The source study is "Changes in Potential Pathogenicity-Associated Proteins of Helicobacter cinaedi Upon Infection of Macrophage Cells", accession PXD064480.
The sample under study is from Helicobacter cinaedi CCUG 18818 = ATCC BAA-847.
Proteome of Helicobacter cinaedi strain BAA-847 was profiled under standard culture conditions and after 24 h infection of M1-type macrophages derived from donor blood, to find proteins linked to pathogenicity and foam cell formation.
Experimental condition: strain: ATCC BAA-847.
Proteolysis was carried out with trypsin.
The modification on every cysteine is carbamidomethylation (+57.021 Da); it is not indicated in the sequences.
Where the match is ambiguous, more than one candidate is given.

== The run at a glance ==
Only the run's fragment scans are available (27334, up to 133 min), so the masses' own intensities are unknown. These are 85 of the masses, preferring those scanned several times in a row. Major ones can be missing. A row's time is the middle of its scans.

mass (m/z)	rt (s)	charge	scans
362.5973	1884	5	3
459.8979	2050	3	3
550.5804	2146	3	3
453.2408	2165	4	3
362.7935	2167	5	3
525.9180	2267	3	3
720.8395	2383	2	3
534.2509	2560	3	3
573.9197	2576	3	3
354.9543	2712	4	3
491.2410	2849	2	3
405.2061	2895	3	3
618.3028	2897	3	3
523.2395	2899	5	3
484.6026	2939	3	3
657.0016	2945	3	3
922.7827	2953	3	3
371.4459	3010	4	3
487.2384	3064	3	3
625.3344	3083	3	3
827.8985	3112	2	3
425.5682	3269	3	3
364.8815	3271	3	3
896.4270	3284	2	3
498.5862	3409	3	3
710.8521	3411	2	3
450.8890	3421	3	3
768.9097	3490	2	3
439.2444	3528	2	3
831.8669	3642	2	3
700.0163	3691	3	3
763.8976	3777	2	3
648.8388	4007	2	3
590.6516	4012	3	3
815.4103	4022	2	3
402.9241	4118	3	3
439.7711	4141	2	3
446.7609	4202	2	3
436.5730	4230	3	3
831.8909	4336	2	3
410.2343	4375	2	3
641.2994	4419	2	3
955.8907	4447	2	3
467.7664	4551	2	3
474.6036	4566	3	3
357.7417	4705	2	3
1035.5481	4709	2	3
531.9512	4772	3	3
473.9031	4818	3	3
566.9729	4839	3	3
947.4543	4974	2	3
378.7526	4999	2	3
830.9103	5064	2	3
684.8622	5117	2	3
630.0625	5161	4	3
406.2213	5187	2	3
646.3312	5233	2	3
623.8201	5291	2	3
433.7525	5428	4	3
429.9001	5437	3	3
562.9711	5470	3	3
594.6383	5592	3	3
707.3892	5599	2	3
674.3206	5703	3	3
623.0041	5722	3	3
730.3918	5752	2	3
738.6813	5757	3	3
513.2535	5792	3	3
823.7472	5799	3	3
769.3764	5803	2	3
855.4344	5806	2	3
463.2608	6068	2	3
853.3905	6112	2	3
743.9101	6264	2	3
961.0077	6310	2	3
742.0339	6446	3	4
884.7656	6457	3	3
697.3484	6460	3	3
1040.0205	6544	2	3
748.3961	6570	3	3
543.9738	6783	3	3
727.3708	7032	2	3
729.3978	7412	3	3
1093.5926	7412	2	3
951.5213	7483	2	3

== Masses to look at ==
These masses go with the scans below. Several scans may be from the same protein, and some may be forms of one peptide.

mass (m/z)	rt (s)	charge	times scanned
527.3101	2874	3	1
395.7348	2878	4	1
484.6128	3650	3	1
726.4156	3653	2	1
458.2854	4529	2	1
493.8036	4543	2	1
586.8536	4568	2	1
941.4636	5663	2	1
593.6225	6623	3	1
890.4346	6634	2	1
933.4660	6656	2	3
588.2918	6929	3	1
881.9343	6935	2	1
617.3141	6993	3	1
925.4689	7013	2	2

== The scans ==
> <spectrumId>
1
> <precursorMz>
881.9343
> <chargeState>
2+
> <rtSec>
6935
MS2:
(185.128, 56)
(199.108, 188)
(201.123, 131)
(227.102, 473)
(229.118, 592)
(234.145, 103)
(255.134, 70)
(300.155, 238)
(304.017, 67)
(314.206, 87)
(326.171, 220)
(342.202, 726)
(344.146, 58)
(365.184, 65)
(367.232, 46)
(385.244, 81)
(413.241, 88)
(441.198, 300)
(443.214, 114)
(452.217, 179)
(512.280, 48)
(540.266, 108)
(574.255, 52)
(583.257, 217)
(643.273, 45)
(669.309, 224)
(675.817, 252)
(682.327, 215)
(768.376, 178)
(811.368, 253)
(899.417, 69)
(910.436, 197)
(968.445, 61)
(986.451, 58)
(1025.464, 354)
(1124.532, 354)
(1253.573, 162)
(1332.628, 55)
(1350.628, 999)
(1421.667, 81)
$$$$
Fragment matches: [(185.128, "int. LA"), (199.108, "int. PE-CO"), (201.123, "a2+"), (227.102, "int. PE"), (229.118, "b2+"), (234.145, "y2+"), (300.155, "int. DLA"), (314.206, "a3+"), (326.171, "int. PEV"), (342.202, "b3+"), (344.146, "int. EVD"), (365.184, "y3+"), (385.244, "a4+"), (413.241, "b4+"), (441.198, "int. PEVD"), (443.214, "int. EVDV"), (452.217, "y4+"), (540.266, "int. PEVDV"), (583.257, "y5+"), (669.309, "int. PEVDVE"), (675.817, "y12++"), (682.327, "y6+"), (811.368, "y7+"), (910.436, "y8+"), (1025.464, "y9+"), (1124.532, "y10+"), (1253.573, "y11+"), (1332.628, "y12-H2O+"), (1350.628, "y12+"), (1421.667, "y13+")]
Assignment: LDLAPEVDVEVMSMSK
Certainty: confident

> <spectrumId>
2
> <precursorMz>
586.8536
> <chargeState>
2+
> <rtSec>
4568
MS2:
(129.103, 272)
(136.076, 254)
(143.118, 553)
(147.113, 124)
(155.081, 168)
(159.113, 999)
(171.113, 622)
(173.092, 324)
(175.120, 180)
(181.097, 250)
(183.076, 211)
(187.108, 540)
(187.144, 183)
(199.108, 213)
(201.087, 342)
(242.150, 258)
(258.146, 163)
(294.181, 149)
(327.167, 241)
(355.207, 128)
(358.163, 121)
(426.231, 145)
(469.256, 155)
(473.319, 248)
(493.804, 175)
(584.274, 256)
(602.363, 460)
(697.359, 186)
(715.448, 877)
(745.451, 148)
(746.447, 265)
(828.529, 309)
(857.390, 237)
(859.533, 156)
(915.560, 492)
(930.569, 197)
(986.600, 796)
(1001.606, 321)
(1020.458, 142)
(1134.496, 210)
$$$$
Fragment matches: [(143.118, "int. VA-CO"), (159.113, "a2+"), (171.113, "int. VA"), (175.120, "y1+"), (187.108, "b2+"), (258.146, "b3+"), (327.167, "b4-H2O+"), (473.319, "y4+"), (493.804, "y9++"), (602.363, "y5+"), (715.448, "y6+"), (828.529, "y7+"), (915.560, "y8+"), (986.600, "y9+")]
Assignment: SVASIIEAVKR
Certainty: confident
Probably co-isolated: EALPTINYCIDNHAK (3+, m/z 586.95): y1+ 147.113, b2+ 201.087, y3+ 355.207, y4+ 469.256, y6+ 697.359, y7+ 857.390, y8+ 1020.458, y9+ 1134.496

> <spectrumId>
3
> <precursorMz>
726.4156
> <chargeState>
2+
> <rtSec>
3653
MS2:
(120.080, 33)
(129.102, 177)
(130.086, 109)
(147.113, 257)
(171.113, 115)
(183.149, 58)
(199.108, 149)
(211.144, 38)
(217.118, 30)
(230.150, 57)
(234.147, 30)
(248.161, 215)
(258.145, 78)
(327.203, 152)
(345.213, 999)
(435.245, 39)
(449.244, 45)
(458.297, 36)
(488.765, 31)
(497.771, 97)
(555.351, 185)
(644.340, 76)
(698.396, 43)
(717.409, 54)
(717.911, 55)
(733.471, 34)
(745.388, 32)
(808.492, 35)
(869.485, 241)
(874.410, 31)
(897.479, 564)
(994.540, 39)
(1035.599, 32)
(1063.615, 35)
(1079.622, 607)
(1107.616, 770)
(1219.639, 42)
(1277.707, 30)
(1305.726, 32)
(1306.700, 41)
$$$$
Fragment matches: [(129.102, "y1-H2O+"), (130.086, "y1-NH3+"), (147.113, "y1+"), (171.113, "int. PT-CO"), (183.149, "int. PL-CO"), (199.108, "int. PT"), (211.144, "int. PL"), (230.150, "y2-H2O+"), (248.161, "y2+"), (327.203, "y3-H2O+"), (345.213, "y3+"), (449.244, "b9++"), (458.297, "y4+"), (488.765, "b10-H2O++"), (497.771, "b10++"), (555.351, "y5+"), (644.340, "b6+"), (717.409, "precursor-H2O++"), (717.911, "precursor-H2O++ isotope"), (808.492, "y8+"), (869.485, "a9+"), (897.479, "b9+"), (994.540, "b10+"), (1079.622, "a11+"), (1107.616, "b11+"), (1305.726, "b13+")]
Assignment: TGSEIRGPVPLPTK
Certainty: probable

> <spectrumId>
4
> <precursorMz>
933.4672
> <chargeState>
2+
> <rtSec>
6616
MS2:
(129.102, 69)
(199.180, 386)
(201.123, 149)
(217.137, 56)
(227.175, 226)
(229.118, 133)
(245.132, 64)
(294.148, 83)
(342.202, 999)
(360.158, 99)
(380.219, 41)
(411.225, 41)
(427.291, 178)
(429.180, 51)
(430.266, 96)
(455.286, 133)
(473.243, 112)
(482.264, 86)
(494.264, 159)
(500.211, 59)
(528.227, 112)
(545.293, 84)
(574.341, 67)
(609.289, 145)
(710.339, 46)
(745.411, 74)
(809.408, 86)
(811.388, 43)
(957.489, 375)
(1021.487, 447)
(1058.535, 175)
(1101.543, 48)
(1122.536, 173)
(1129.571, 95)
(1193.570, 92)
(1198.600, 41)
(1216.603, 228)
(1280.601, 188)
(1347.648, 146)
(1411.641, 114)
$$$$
Fragment matches: [(129.102, "y1-H2O+"), (199.180, "a2+"), (201.123, "int. TV"), (217.137, "int. IM-CO"), (227.175, "b2+"), (229.118, "int. ID"), (245.132, "int. IM"), (294.148, "y2+"), (342.202, "b3+"), (360.158, "int. DIM"), (427.291, "a4+"), (430.266, "y4-CH4SO+"), (455.286, "b4+"), (473.243, "int. IDIM"), (494.264, "y4+"), (528.227, "int. PDTVD"), (545.293, "y5-CH4SO+"), (609.289, "y5+"), (745.411, "y7-CH4SO+"), (809.408, "y7+"), (957.489, "y9-CH4SO+"), (1021.487, "y9+"), (1058.535, "y10-CH4SO+"), (1122.536, "y10+"), (1129.571, "y11-CH4SO+"), (1193.570, "y11+"), (1216.603, "y12-CH4SO+"), (1280.601, "y12+"), (1347.648, "y13-CH4SO+"), (1411.641, "y13+")]
Assignment: IIDIMSATPDTVDSLM(ox)K
Certainty: confident

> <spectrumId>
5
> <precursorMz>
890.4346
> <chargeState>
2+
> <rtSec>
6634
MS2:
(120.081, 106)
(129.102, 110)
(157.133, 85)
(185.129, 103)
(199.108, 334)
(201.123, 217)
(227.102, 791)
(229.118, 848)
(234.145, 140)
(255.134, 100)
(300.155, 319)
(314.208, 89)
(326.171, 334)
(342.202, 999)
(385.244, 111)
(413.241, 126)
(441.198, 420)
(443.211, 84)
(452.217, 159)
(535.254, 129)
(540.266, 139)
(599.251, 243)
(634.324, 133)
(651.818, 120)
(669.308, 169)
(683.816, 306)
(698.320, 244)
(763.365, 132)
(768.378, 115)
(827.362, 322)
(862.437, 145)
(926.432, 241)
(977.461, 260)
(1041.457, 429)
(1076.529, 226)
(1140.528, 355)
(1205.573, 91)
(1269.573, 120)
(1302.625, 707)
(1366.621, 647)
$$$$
Fragment matches: [(129.102, "y1-H2O+"), (157.133, "int. LA-CO"), (185.129, "int. LA"), (199.108, "int. PE-CO"), (201.123, "a2+"), (227.102, "int. PE"), (229.118, "b2+"), (234.145, "y2+"), (300.155, "int. DLA"), (314.208, "a3+"), (326.171, "int. PEV"), (342.202, "b3+"), (385.244, "a4+"), (413.241, "b4+"), (441.198, "int. PEVD"), (443.211, "int. EVDV"), (452.217, "y4+"), (535.254, "y5-CH4SO+"), (540.266, "int. PEVDV"), (599.251, "y5+"), (634.324, "y6-CH4SO+"), (651.818, "y12-CH4SO++"), (669.308, "int. PEVDVE"), (683.816, "y12++"), (698.320, "y6+"), (763.365, "y7-CH4SO+"), (827.362, "y7+"), (862.437, "y8-CH4SO+"), (926.432, "y8+"), (977.461, "y9-CH4SO+"), (1041.457, "y9+"), (1076.529, "y10-CH4SO+"), (1140.528, "y10+"), (1205.573, "y11-CH4SO+"), (1269.573, "y11+"), (1302.625, "y12-CH4SO+"), (1366.621, "y12+")]
Assignment: LDLAPEVDVEVM(ox)SMSK isolated at M+1
Certainty: confident

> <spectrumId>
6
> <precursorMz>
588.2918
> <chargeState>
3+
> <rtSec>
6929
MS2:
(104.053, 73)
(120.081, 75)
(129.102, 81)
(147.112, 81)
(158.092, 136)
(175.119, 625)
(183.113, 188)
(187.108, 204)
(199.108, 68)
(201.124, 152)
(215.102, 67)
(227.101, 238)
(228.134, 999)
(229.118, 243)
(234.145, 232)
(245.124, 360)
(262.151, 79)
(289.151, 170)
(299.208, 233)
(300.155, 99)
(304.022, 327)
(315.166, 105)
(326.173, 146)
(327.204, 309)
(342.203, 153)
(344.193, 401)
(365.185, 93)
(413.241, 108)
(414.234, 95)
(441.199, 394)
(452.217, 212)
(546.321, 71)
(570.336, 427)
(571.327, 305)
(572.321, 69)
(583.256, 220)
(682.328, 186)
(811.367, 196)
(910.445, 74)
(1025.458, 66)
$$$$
Same neutral mass as scan 1, at another charge and at about the same time. Shared peaks include that scan's y2+, y3+, y4+, y5+, y6+, y7+, y8+ and y9+.
Fragment matches: [(104.053, "imm(M)"), (129.102, "y1-H2O+"), (147.112, "y1+"), (201.124, "a2+"), (229.118, "b2+"), (234.145, "y2+"), (300.155, "int. DLA"), (326.173, "int. PEV"), (342.203, "b3+"), (365.185, "y3+"), (413.241, "b4+"), (441.199, "int. PEVD"), (452.217, "y4+"), (583.256, "y5+"), (682.328, "y6+"), (811.367, "y7+"), (910.445, "y8+"), (1025.458, "y9+")]
Assignment: LDLAPEVDVEVMSMSK
Certainty: confident

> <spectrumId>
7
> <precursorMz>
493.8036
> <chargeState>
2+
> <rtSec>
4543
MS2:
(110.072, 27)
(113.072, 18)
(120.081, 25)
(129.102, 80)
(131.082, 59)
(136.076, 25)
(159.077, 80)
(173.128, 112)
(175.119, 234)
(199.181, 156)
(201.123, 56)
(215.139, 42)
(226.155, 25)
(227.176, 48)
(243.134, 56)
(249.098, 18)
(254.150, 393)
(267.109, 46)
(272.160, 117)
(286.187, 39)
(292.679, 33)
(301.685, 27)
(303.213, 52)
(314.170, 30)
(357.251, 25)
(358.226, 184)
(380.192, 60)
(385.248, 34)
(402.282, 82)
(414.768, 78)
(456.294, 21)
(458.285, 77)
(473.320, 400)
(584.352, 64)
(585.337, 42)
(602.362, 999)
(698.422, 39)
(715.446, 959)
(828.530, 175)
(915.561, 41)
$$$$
Compared with scan 2, this peptide measures about 186.10 Da lighter. Shared peaks include that scan's y1+, y4+, y5+, y6+, y7+ and y8+.
Fragment matches: [(131.082, "a2+"), (159.077, "b2+"), (173.128, "int. SI-CO"), (175.119, "y1+"), (199.181, "int. II-CO"), (201.123, "int. SI"), (215.139, "int. IE-CO"), (227.176, "int. II"), (243.134, "int. IE"), (254.150, "b3-H2O+"), (272.160, "b3+"), (286.187, "y2-NH3+"), (292.679, "y5-H2O++"), (301.685, "y5++"), (303.213, "y2+"), (314.170, "int. IEA"), (357.251, "a4+"), (358.226, "y6++"), (385.248, "b4+"), (402.282, "y3+"), (414.768, "y7++"), (456.294, "y4-NH3+"), (458.285, "y8++"), (473.320, "y4+"), (584.352, "y5-H2O+"), (585.337, "y5-NH3+"), (602.362, "y5+"), (698.422, "y6-NH3+"), (715.446, "y6+"), (828.530, "y7+"), (915.561, "y8+")]
Assignment: ASIIEAVKR
Certainty: confident

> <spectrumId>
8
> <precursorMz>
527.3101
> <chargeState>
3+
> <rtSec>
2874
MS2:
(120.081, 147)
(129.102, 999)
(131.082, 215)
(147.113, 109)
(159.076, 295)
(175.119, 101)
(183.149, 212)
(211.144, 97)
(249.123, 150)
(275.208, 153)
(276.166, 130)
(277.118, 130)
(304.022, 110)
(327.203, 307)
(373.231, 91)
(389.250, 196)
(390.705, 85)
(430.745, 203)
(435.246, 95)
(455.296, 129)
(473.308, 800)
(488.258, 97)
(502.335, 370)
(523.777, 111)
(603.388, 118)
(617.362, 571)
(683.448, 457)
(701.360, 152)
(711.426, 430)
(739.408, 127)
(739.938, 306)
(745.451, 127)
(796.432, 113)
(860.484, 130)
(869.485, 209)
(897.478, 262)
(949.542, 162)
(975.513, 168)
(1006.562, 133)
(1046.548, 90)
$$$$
Relative to scan 3, this peptide measures about 128.09 Da heavier. The peaks in common include that scan's b9+ and y1+. Moved by the same mass: scan 3's y3+ to 473.308 (y4+ here), y5+ to 683.448 (y6+ here).
Fragment matches: [(129.102, "y1-H2O+"), (131.082, "a2+"), (147.113, "y1+"), (159.076, "b2+"), (275.208, "y2+"), (327.203, "int. PTK"), (390.705, "b8-H2O++"), (455.296, "y4-H2O+"), (473.308, "y4+"), (603.388, "y11++"), (683.448, "y6+"), (701.360, "b7+"), (711.426, "y13++"), (739.938, "y14++"), (869.485, "a9+"), (897.478, "b9+")]
Assignment: TGSEIRGPVPLPTKK
Certainty: confident

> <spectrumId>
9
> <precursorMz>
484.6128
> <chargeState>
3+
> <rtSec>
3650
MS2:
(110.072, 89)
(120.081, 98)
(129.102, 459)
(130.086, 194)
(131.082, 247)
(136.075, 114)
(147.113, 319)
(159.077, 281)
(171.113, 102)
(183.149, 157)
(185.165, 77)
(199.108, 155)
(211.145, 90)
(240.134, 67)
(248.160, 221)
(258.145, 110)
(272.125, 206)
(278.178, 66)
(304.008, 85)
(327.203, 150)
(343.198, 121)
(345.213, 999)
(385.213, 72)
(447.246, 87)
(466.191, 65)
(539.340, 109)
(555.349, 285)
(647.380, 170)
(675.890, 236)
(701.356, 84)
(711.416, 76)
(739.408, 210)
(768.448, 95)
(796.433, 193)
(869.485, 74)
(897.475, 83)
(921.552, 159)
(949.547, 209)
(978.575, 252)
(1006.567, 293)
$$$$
Same neutral mass as scan 3, in a different charge state and at about the same time. Recurring here: that scan's b9+, y1+, y2+, y3+ and y5+.
Fragment matches: [(129.102, "y1-H2O+"), (130.086, "y1-NH3+"), (131.082, "a2+"), (147.113, "y1+"), (159.077, "b2+"), (171.113, "int. PT-CO"), (183.149, "int. PL-CO"), (199.108, "int. PT"), (211.145, "int. PL"), (248.160, "y2+"), (278.178, "y5++"), (327.203, "y3-H2O+"), (345.213, "y3+"), (539.340, "y10++"), (555.349, "y5+"), (647.380, "y12++"), (675.890, "y13++"), (701.356, "b7+"), (869.485, "a9+"), (897.475, "b9+")]
Assignment: TGSEIRGPVPLPTK
Certainty: confident

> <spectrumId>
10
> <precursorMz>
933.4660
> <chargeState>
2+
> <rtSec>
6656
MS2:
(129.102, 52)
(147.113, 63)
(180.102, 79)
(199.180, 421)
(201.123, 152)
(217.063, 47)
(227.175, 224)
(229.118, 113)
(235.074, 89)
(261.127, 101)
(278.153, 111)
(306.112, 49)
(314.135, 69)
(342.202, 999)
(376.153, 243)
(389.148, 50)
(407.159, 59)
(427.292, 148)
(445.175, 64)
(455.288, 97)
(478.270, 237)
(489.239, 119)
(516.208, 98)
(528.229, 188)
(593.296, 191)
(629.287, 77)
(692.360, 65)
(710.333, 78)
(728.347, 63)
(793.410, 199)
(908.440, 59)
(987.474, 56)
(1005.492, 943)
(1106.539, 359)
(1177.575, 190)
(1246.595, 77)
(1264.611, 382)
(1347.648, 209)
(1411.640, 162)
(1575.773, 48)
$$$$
The same precursor as scan 4. A modification may sit on another residue here, which would move the fragments between the two sites. Recurring here: scan 4's b2+, b3+, b4+ and y13+.
Fragment matches: [(129.102, "y1-H2O+"), (147.113, "y1+"), (199.180, "a2+"), (201.123, "int. TV"), (217.063, "int. M(ox)S-H2O"), (227.175, "b2+"), (229.118, "int. ID"), (235.074, "int. M(ox)S"), (261.127, "y2-NH3+"), (278.153, "y2+"), (306.112, "int. M(ox)SA"), (314.135, "int. TPD"), (342.202, "b3+"), (376.153, "int. DIM(ox)"), (407.159, "int. M(ox)SAT"), (427.292, "a4+"), (455.288, "b4+"), (478.270, "y4+"), (489.239, "int. IDIM(ox)"), (528.229, "int. PDTVD"), (593.296, "y5+"), (692.360, "y6+"), (793.410, "y7+"), (908.440, "y8+"), (987.474, "y9-H2O+"), (1005.492, "y9+"), (1106.539, "y10+"), (1177.575, "y11+"), (1246.595, "y12-H2O+"), (1264.611, "y12+"), (1347.648, "y13-CH4SO+"), (1411.640, "y13+")]
Assignment: IIDIM(ox)SATPDTVDSLMK
Certainty: confident

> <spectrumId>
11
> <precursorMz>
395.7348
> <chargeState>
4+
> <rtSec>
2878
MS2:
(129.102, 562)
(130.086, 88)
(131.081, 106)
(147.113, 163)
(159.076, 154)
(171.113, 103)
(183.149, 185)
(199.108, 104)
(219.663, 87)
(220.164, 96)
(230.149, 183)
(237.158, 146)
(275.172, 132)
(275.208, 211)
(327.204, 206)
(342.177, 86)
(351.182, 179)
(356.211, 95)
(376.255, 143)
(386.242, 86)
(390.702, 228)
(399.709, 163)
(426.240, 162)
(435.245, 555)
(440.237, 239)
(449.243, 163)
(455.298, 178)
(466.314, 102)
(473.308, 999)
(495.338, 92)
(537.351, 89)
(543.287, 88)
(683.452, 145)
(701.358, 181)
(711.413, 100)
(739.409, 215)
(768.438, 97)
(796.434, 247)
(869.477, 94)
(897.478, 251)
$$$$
The same neutral mass as scan 8, at another charge and at about the same time. Shared peaks include that scan's b2+, b7+, b9+, y1+, y2+, y4+ and y6+.
Fragment matches: [(129.102, "y1-H2O+"), (130.086, "y1-NH3+"), (131.081, "a2+"), (147.113, "y1+"), (159.076, "b2+"), (171.113, "int. PT-CO"), (199.108, "int. PT"), (230.149, "int. TK"), (237.158, "y4++"), (275.208, "y2+"), (327.204, "int. PTK"), (342.177, "b7-H2O++"), (351.182, "b7++"), (376.255, "y3+"), (390.702, "b8-H2O++"), (399.709, "b8++"), (440.237, "b9-H2O++"), (449.243, "b9++"), (455.298, "y4-H2O+"), (473.308, "y4+"), (683.452, "y6+"), (701.358, "b7+"), (897.478, "b9+")]
Assignment: TGSEIRGPVPLPTKK
Certainty: confident

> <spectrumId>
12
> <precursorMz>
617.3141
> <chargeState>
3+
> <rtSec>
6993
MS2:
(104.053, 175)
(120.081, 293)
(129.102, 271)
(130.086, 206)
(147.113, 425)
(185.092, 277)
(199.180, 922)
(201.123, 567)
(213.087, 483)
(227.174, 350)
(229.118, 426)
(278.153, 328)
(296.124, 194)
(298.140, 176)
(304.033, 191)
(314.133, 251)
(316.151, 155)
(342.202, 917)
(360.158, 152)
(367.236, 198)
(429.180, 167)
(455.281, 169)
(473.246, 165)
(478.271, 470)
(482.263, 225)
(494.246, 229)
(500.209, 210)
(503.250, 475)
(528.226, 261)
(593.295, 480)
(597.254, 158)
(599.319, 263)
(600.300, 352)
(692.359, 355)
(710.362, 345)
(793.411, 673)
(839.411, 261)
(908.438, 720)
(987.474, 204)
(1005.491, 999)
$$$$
Relative to scan 10, this peptide measures about 16.00 Da lighter. Recurring here: that scan's y1+, y2+, y4+, y5+, y6+, y7+, y8+ and y9+.
Fragment matches: [(104.053, "imm(M)"), (129.102, "y1-H2O+"), (130.086, "y1-NH3+"), (147.113, "y1+"), (185.092, "int. PD-CO"), (199.180, "a2+"), (201.123, "int. TV"), (213.087, "int. PD"), (227.174, "b2+"), (229.118, "int. ID"), (278.153, "y2+"), (296.124, "int. TPD-H2O"), (298.140, "int. DTV-H2O"), (314.133, "int. TPD"), (316.151, "int. DTV"), (342.202, "b3+"), (360.158, "int. DIM"), (455.281, "b4+"), (478.271, "y4+"), (494.246, "y9-H2O++"), (503.250, "y9++"), (528.226, "int. PDTVD"), (593.295, "y5+"), (692.359, "y6+"), (793.411, "y7+"), (908.438, "y8+"), (987.474, "y9-H2O+"), (1005.491, "y9+")]
Assignment: IIDIMSATPDTVDSLMK
Certainty: confident

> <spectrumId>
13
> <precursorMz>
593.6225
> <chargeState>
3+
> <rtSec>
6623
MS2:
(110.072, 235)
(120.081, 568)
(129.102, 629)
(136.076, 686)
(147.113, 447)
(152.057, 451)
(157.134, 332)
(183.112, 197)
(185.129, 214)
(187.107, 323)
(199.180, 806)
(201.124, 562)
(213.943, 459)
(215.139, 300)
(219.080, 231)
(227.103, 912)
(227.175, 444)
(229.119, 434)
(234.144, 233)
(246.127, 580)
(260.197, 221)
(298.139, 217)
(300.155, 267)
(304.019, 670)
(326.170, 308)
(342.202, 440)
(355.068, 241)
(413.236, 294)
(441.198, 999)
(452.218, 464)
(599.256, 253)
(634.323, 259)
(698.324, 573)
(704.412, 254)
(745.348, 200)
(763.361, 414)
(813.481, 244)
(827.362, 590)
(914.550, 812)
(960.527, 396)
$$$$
Against scan 1, this peptide measures about 15.99 Da heavier. The peaks in common include that scan's b2+, b3+, b4+, y2+ and y4+. Moved by the same mass: scan 1's y5+ to 599.256, y6+ to 698.324, y7+ to 827.362.
Fragment matches: [(129.102, "y1-H2O+"), (147.113, "y1+"), (201.124, "a2+"), (229.119, "b2+"), (234.144, "y2+"), (298.139, "int. APE"), (300.155, "int. DLA"), (326.170, "int. PEV"), (342.202, "b3+"), (413.236, "b4+"), (441.198, "int. PEVD"), (452.218, "y4+"), (599.256, "y5+"), (634.323, "y6-CH4SO+"), (698.324, "y6+"), (763.361, "y7-CH4SO+"), (827.362, "y7+")]
Assignment: LDLAPEVDVEVM(ox)SMSK
Certainty: probable

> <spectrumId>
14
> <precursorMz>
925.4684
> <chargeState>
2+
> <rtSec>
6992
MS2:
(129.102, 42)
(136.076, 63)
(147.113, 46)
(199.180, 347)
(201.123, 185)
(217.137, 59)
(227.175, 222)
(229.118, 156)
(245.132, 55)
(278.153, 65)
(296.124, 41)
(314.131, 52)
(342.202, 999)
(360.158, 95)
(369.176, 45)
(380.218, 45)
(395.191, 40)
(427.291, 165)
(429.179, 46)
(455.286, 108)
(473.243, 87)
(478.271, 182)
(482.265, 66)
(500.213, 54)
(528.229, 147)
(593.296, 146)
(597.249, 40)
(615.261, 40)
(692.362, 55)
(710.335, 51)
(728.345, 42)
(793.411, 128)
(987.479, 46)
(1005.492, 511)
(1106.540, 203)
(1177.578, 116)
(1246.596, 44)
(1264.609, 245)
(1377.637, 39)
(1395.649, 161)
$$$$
Same neutral mass as scan 12, in a different charge state and at about the same time. Recurring here: scan 12's b4+, y1+, y2+, y4+, y5+, y6+, y7+ and y9+.
Fragment matches: [(129.102, "y1-H2O+"), (147.113, "y1+"), (199.180, "a2+"), (201.123, "int. TV"), (217.137, "int. IM-CO"), (227.175, "b2+"), (229.118, "int. ID"), (245.132, "int. IM"), (278.153, "y2+"), (342.202, "b3+"), (360.158, "int. DIM"), (427.291, "a4+"), (455.286, "b4+"), (473.243, "int. IDIM"), (478.271, "y4+"), (528.229, "int. PDTVD"), (593.296, "y5+"), (615.261, "int. PDTVDS"), (692.362, "y6+"), (793.411, "y7+"), (987.479, "y9-H2O+"), (1005.492, "y9+"), (1106.540, "y10+"), (1177.578, "y11+"), (1246.596, "y12-H2O+"), (1264.609, "y12+"), (1377.637, "y13-H2O+"), (1395.649, "y13+")]
Assignment: IIDIMSATPDTVDSLMK
Certainty: confident

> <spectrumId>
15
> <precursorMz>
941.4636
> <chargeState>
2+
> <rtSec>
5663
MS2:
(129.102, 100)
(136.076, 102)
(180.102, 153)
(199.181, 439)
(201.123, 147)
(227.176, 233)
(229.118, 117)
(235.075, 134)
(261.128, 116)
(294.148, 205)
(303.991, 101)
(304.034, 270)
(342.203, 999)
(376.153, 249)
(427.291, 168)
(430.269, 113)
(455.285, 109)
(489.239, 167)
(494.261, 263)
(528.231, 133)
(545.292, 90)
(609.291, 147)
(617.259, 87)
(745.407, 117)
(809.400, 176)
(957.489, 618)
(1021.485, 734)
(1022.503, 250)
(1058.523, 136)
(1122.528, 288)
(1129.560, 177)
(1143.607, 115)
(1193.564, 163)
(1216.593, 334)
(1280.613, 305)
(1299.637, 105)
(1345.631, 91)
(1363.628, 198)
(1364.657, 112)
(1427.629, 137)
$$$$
Against scan 4, this peptide measures about 15.99 Da heavier. Recurring here: scan 4's y2+, y4+, y5+, y7+, y9+, y10+, y11+ and y12+. Moved by the same mass: scan 4's y13+ to 1427.629.
Fragment matches: [(129.102, "y1-H2O+"), (199.181, "a2+"), (201.123, "int. TV"), (227.176, "b2+"), (229.118, "int. ID"), (235.075, "int. M(ox)S"), (261.128, "int. IM(ox)"), (294.148, "y2+"), (342.203, "b3+"), (376.153, "int. DIM(ox)"), (427.291, "a4+"), (455.285, "b4+"), (489.239, "int. IDIM(ox)"), (494.261, "y4+"), (528.231, "int. PDTVD"), (545.292, "y5-CH4SO+"), (609.291, "y5+"), (745.407, "y7-CH4SO+"), (809.400, "y7+"), (957.489, "y9-CH4SO+"), (1021.485, "y9+"), (1122.528, "y10+"), (1193.564, "y11+"), (1280.613, "y12+"), (1363.628, "y13-CH4SO+"), (1427.629, "y13+")]
Assignment: IIDIM(ox)SATPDTVDSLM(ox)K
Certainty: confident

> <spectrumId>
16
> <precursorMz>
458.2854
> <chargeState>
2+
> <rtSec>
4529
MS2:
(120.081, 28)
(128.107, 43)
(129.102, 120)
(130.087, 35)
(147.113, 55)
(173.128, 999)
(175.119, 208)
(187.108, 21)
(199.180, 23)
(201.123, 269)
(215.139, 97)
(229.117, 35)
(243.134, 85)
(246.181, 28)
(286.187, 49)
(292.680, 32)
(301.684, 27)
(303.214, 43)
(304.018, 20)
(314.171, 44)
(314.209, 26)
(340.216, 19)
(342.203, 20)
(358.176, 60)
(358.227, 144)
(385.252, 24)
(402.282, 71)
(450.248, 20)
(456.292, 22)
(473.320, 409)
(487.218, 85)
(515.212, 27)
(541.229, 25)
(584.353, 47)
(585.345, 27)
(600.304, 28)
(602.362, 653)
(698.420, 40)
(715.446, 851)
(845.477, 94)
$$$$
Compared with scan 7, this peptide measures about 71.04 Da lighter. Shared peaks include that scan's y1+, y2+, y3+, y4+, y5+, y5++, y6+ and y6++. Shifted by that mass: scan 7's b3+ to 201.123 (b2+ here), b4+ to 314.209 (b3+ here).
Fragment matches: [(173.128, "a2+"), (175.119, "y1+"), (201.123, "b2+"), (215.139, "int. IE-CO"), (243.134, "int. IE"), (286.187, "y2-NH3+"), (292.680, "y5-H2O++"), (301.684, "y5++"), (303.214, "y2+"), (314.171, "int. IEA"), (314.209, "b3+"), (358.227, "y6++"), (385.252, "y3-NH3+"), (402.282, "y3+"), (456.292, "y4-NH3+"), (473.320, "y4+"), (584.353, "y5-H2O+"), (602.362, "y5+"), (698.420, "y6-NH3+"), (715.446, "y6+")]
Assignment: SIIEAVKR
Certainty: confident

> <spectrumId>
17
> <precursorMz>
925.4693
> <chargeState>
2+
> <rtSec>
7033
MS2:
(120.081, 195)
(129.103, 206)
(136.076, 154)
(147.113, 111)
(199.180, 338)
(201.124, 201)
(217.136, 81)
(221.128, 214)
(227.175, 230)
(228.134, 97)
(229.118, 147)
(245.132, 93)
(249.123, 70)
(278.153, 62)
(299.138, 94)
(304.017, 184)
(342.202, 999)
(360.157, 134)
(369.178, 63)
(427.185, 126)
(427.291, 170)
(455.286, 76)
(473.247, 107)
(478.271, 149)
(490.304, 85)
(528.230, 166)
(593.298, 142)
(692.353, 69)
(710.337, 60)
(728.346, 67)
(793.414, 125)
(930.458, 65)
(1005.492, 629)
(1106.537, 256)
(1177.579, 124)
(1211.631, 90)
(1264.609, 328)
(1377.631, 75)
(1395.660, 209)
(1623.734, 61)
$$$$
The same precursor as scan 14. The peaks in common include that scan's y4+, y5+, y7+, y9+, y10+, y11+, y12+ and y13+.
Fragment matches: [(129.103, "y1-H2O+"), (147.113, "y1+"), (199.180, "a2+"), (201.124, "int. TV"), (217.136, "int. IM-CO"), (227.175, "b2+"), (229.118, "int. ID"), (245.132, "int. IM"), (278.153, "y2+"), (342.202, "b3+"), (360.157, "int. DIM"), (427.291, "a4+"), (455.286, "b4+"), (478.271, "y4+"), (528.230, "int. PDTVD"), (593.298, "y5+"), (793.414, "y7+"), (1005.492, "y9+"), (1106.537, "y10+"), (1177.579, "y11+"), (1264.609, "y12+"), (1377.631, "y13-H2O+"), (1395.660, "y13+")]
Assignment: IIDIMSATPDTVDSLMK
Certainty: confident

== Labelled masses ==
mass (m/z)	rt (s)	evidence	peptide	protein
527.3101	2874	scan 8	TGSEIRGPVPLPTKK	rpsJ
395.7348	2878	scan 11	TGSEIRGPVPLPTKK	rpsJ
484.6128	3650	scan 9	TGSEIRGPVPLPTK	rpsJ
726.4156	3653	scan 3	TGSEIRGPVPLPTK	rpsJ
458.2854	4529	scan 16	SIIEAVKR	rpsJ
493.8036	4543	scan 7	ASIIEAVKR	rpsJ
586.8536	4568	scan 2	SVASIIEAVKR	rpsJ
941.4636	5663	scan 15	IIDIM(ox)SATPDTVDSLM(ox)K	rpsJ
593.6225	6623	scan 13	LDLAPEVDVEVM(ox)SMSK	rpsJ
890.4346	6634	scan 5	LDLAPEVDVEVM(ox)SMSK isolated at M+1	rpsJ
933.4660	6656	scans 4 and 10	IIDIM(ox)SATPDTVDSLMK	rpsJ
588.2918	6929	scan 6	LDLAPEVDVEVMSMSK	rpsJ
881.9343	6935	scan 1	LDLAPEVDVEVMSMSK	rpsJ
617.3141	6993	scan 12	IIDIMSATPDTVDSLMK	rpsJ
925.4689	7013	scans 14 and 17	IIDIMSATPDTVDSLMK	rpsJ

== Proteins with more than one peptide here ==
- Scans 1, 2, 3, 4, 5, 6, 7, 8, 9, 10, 11, 12, 13, 14, 15, 16 and 17: 7 peptides of Small ribosomal subunit protein uS10 (rpsJ, A0AAI8MHZ5). These scans cover residues 19-44 and 71-103 of its 103 residues.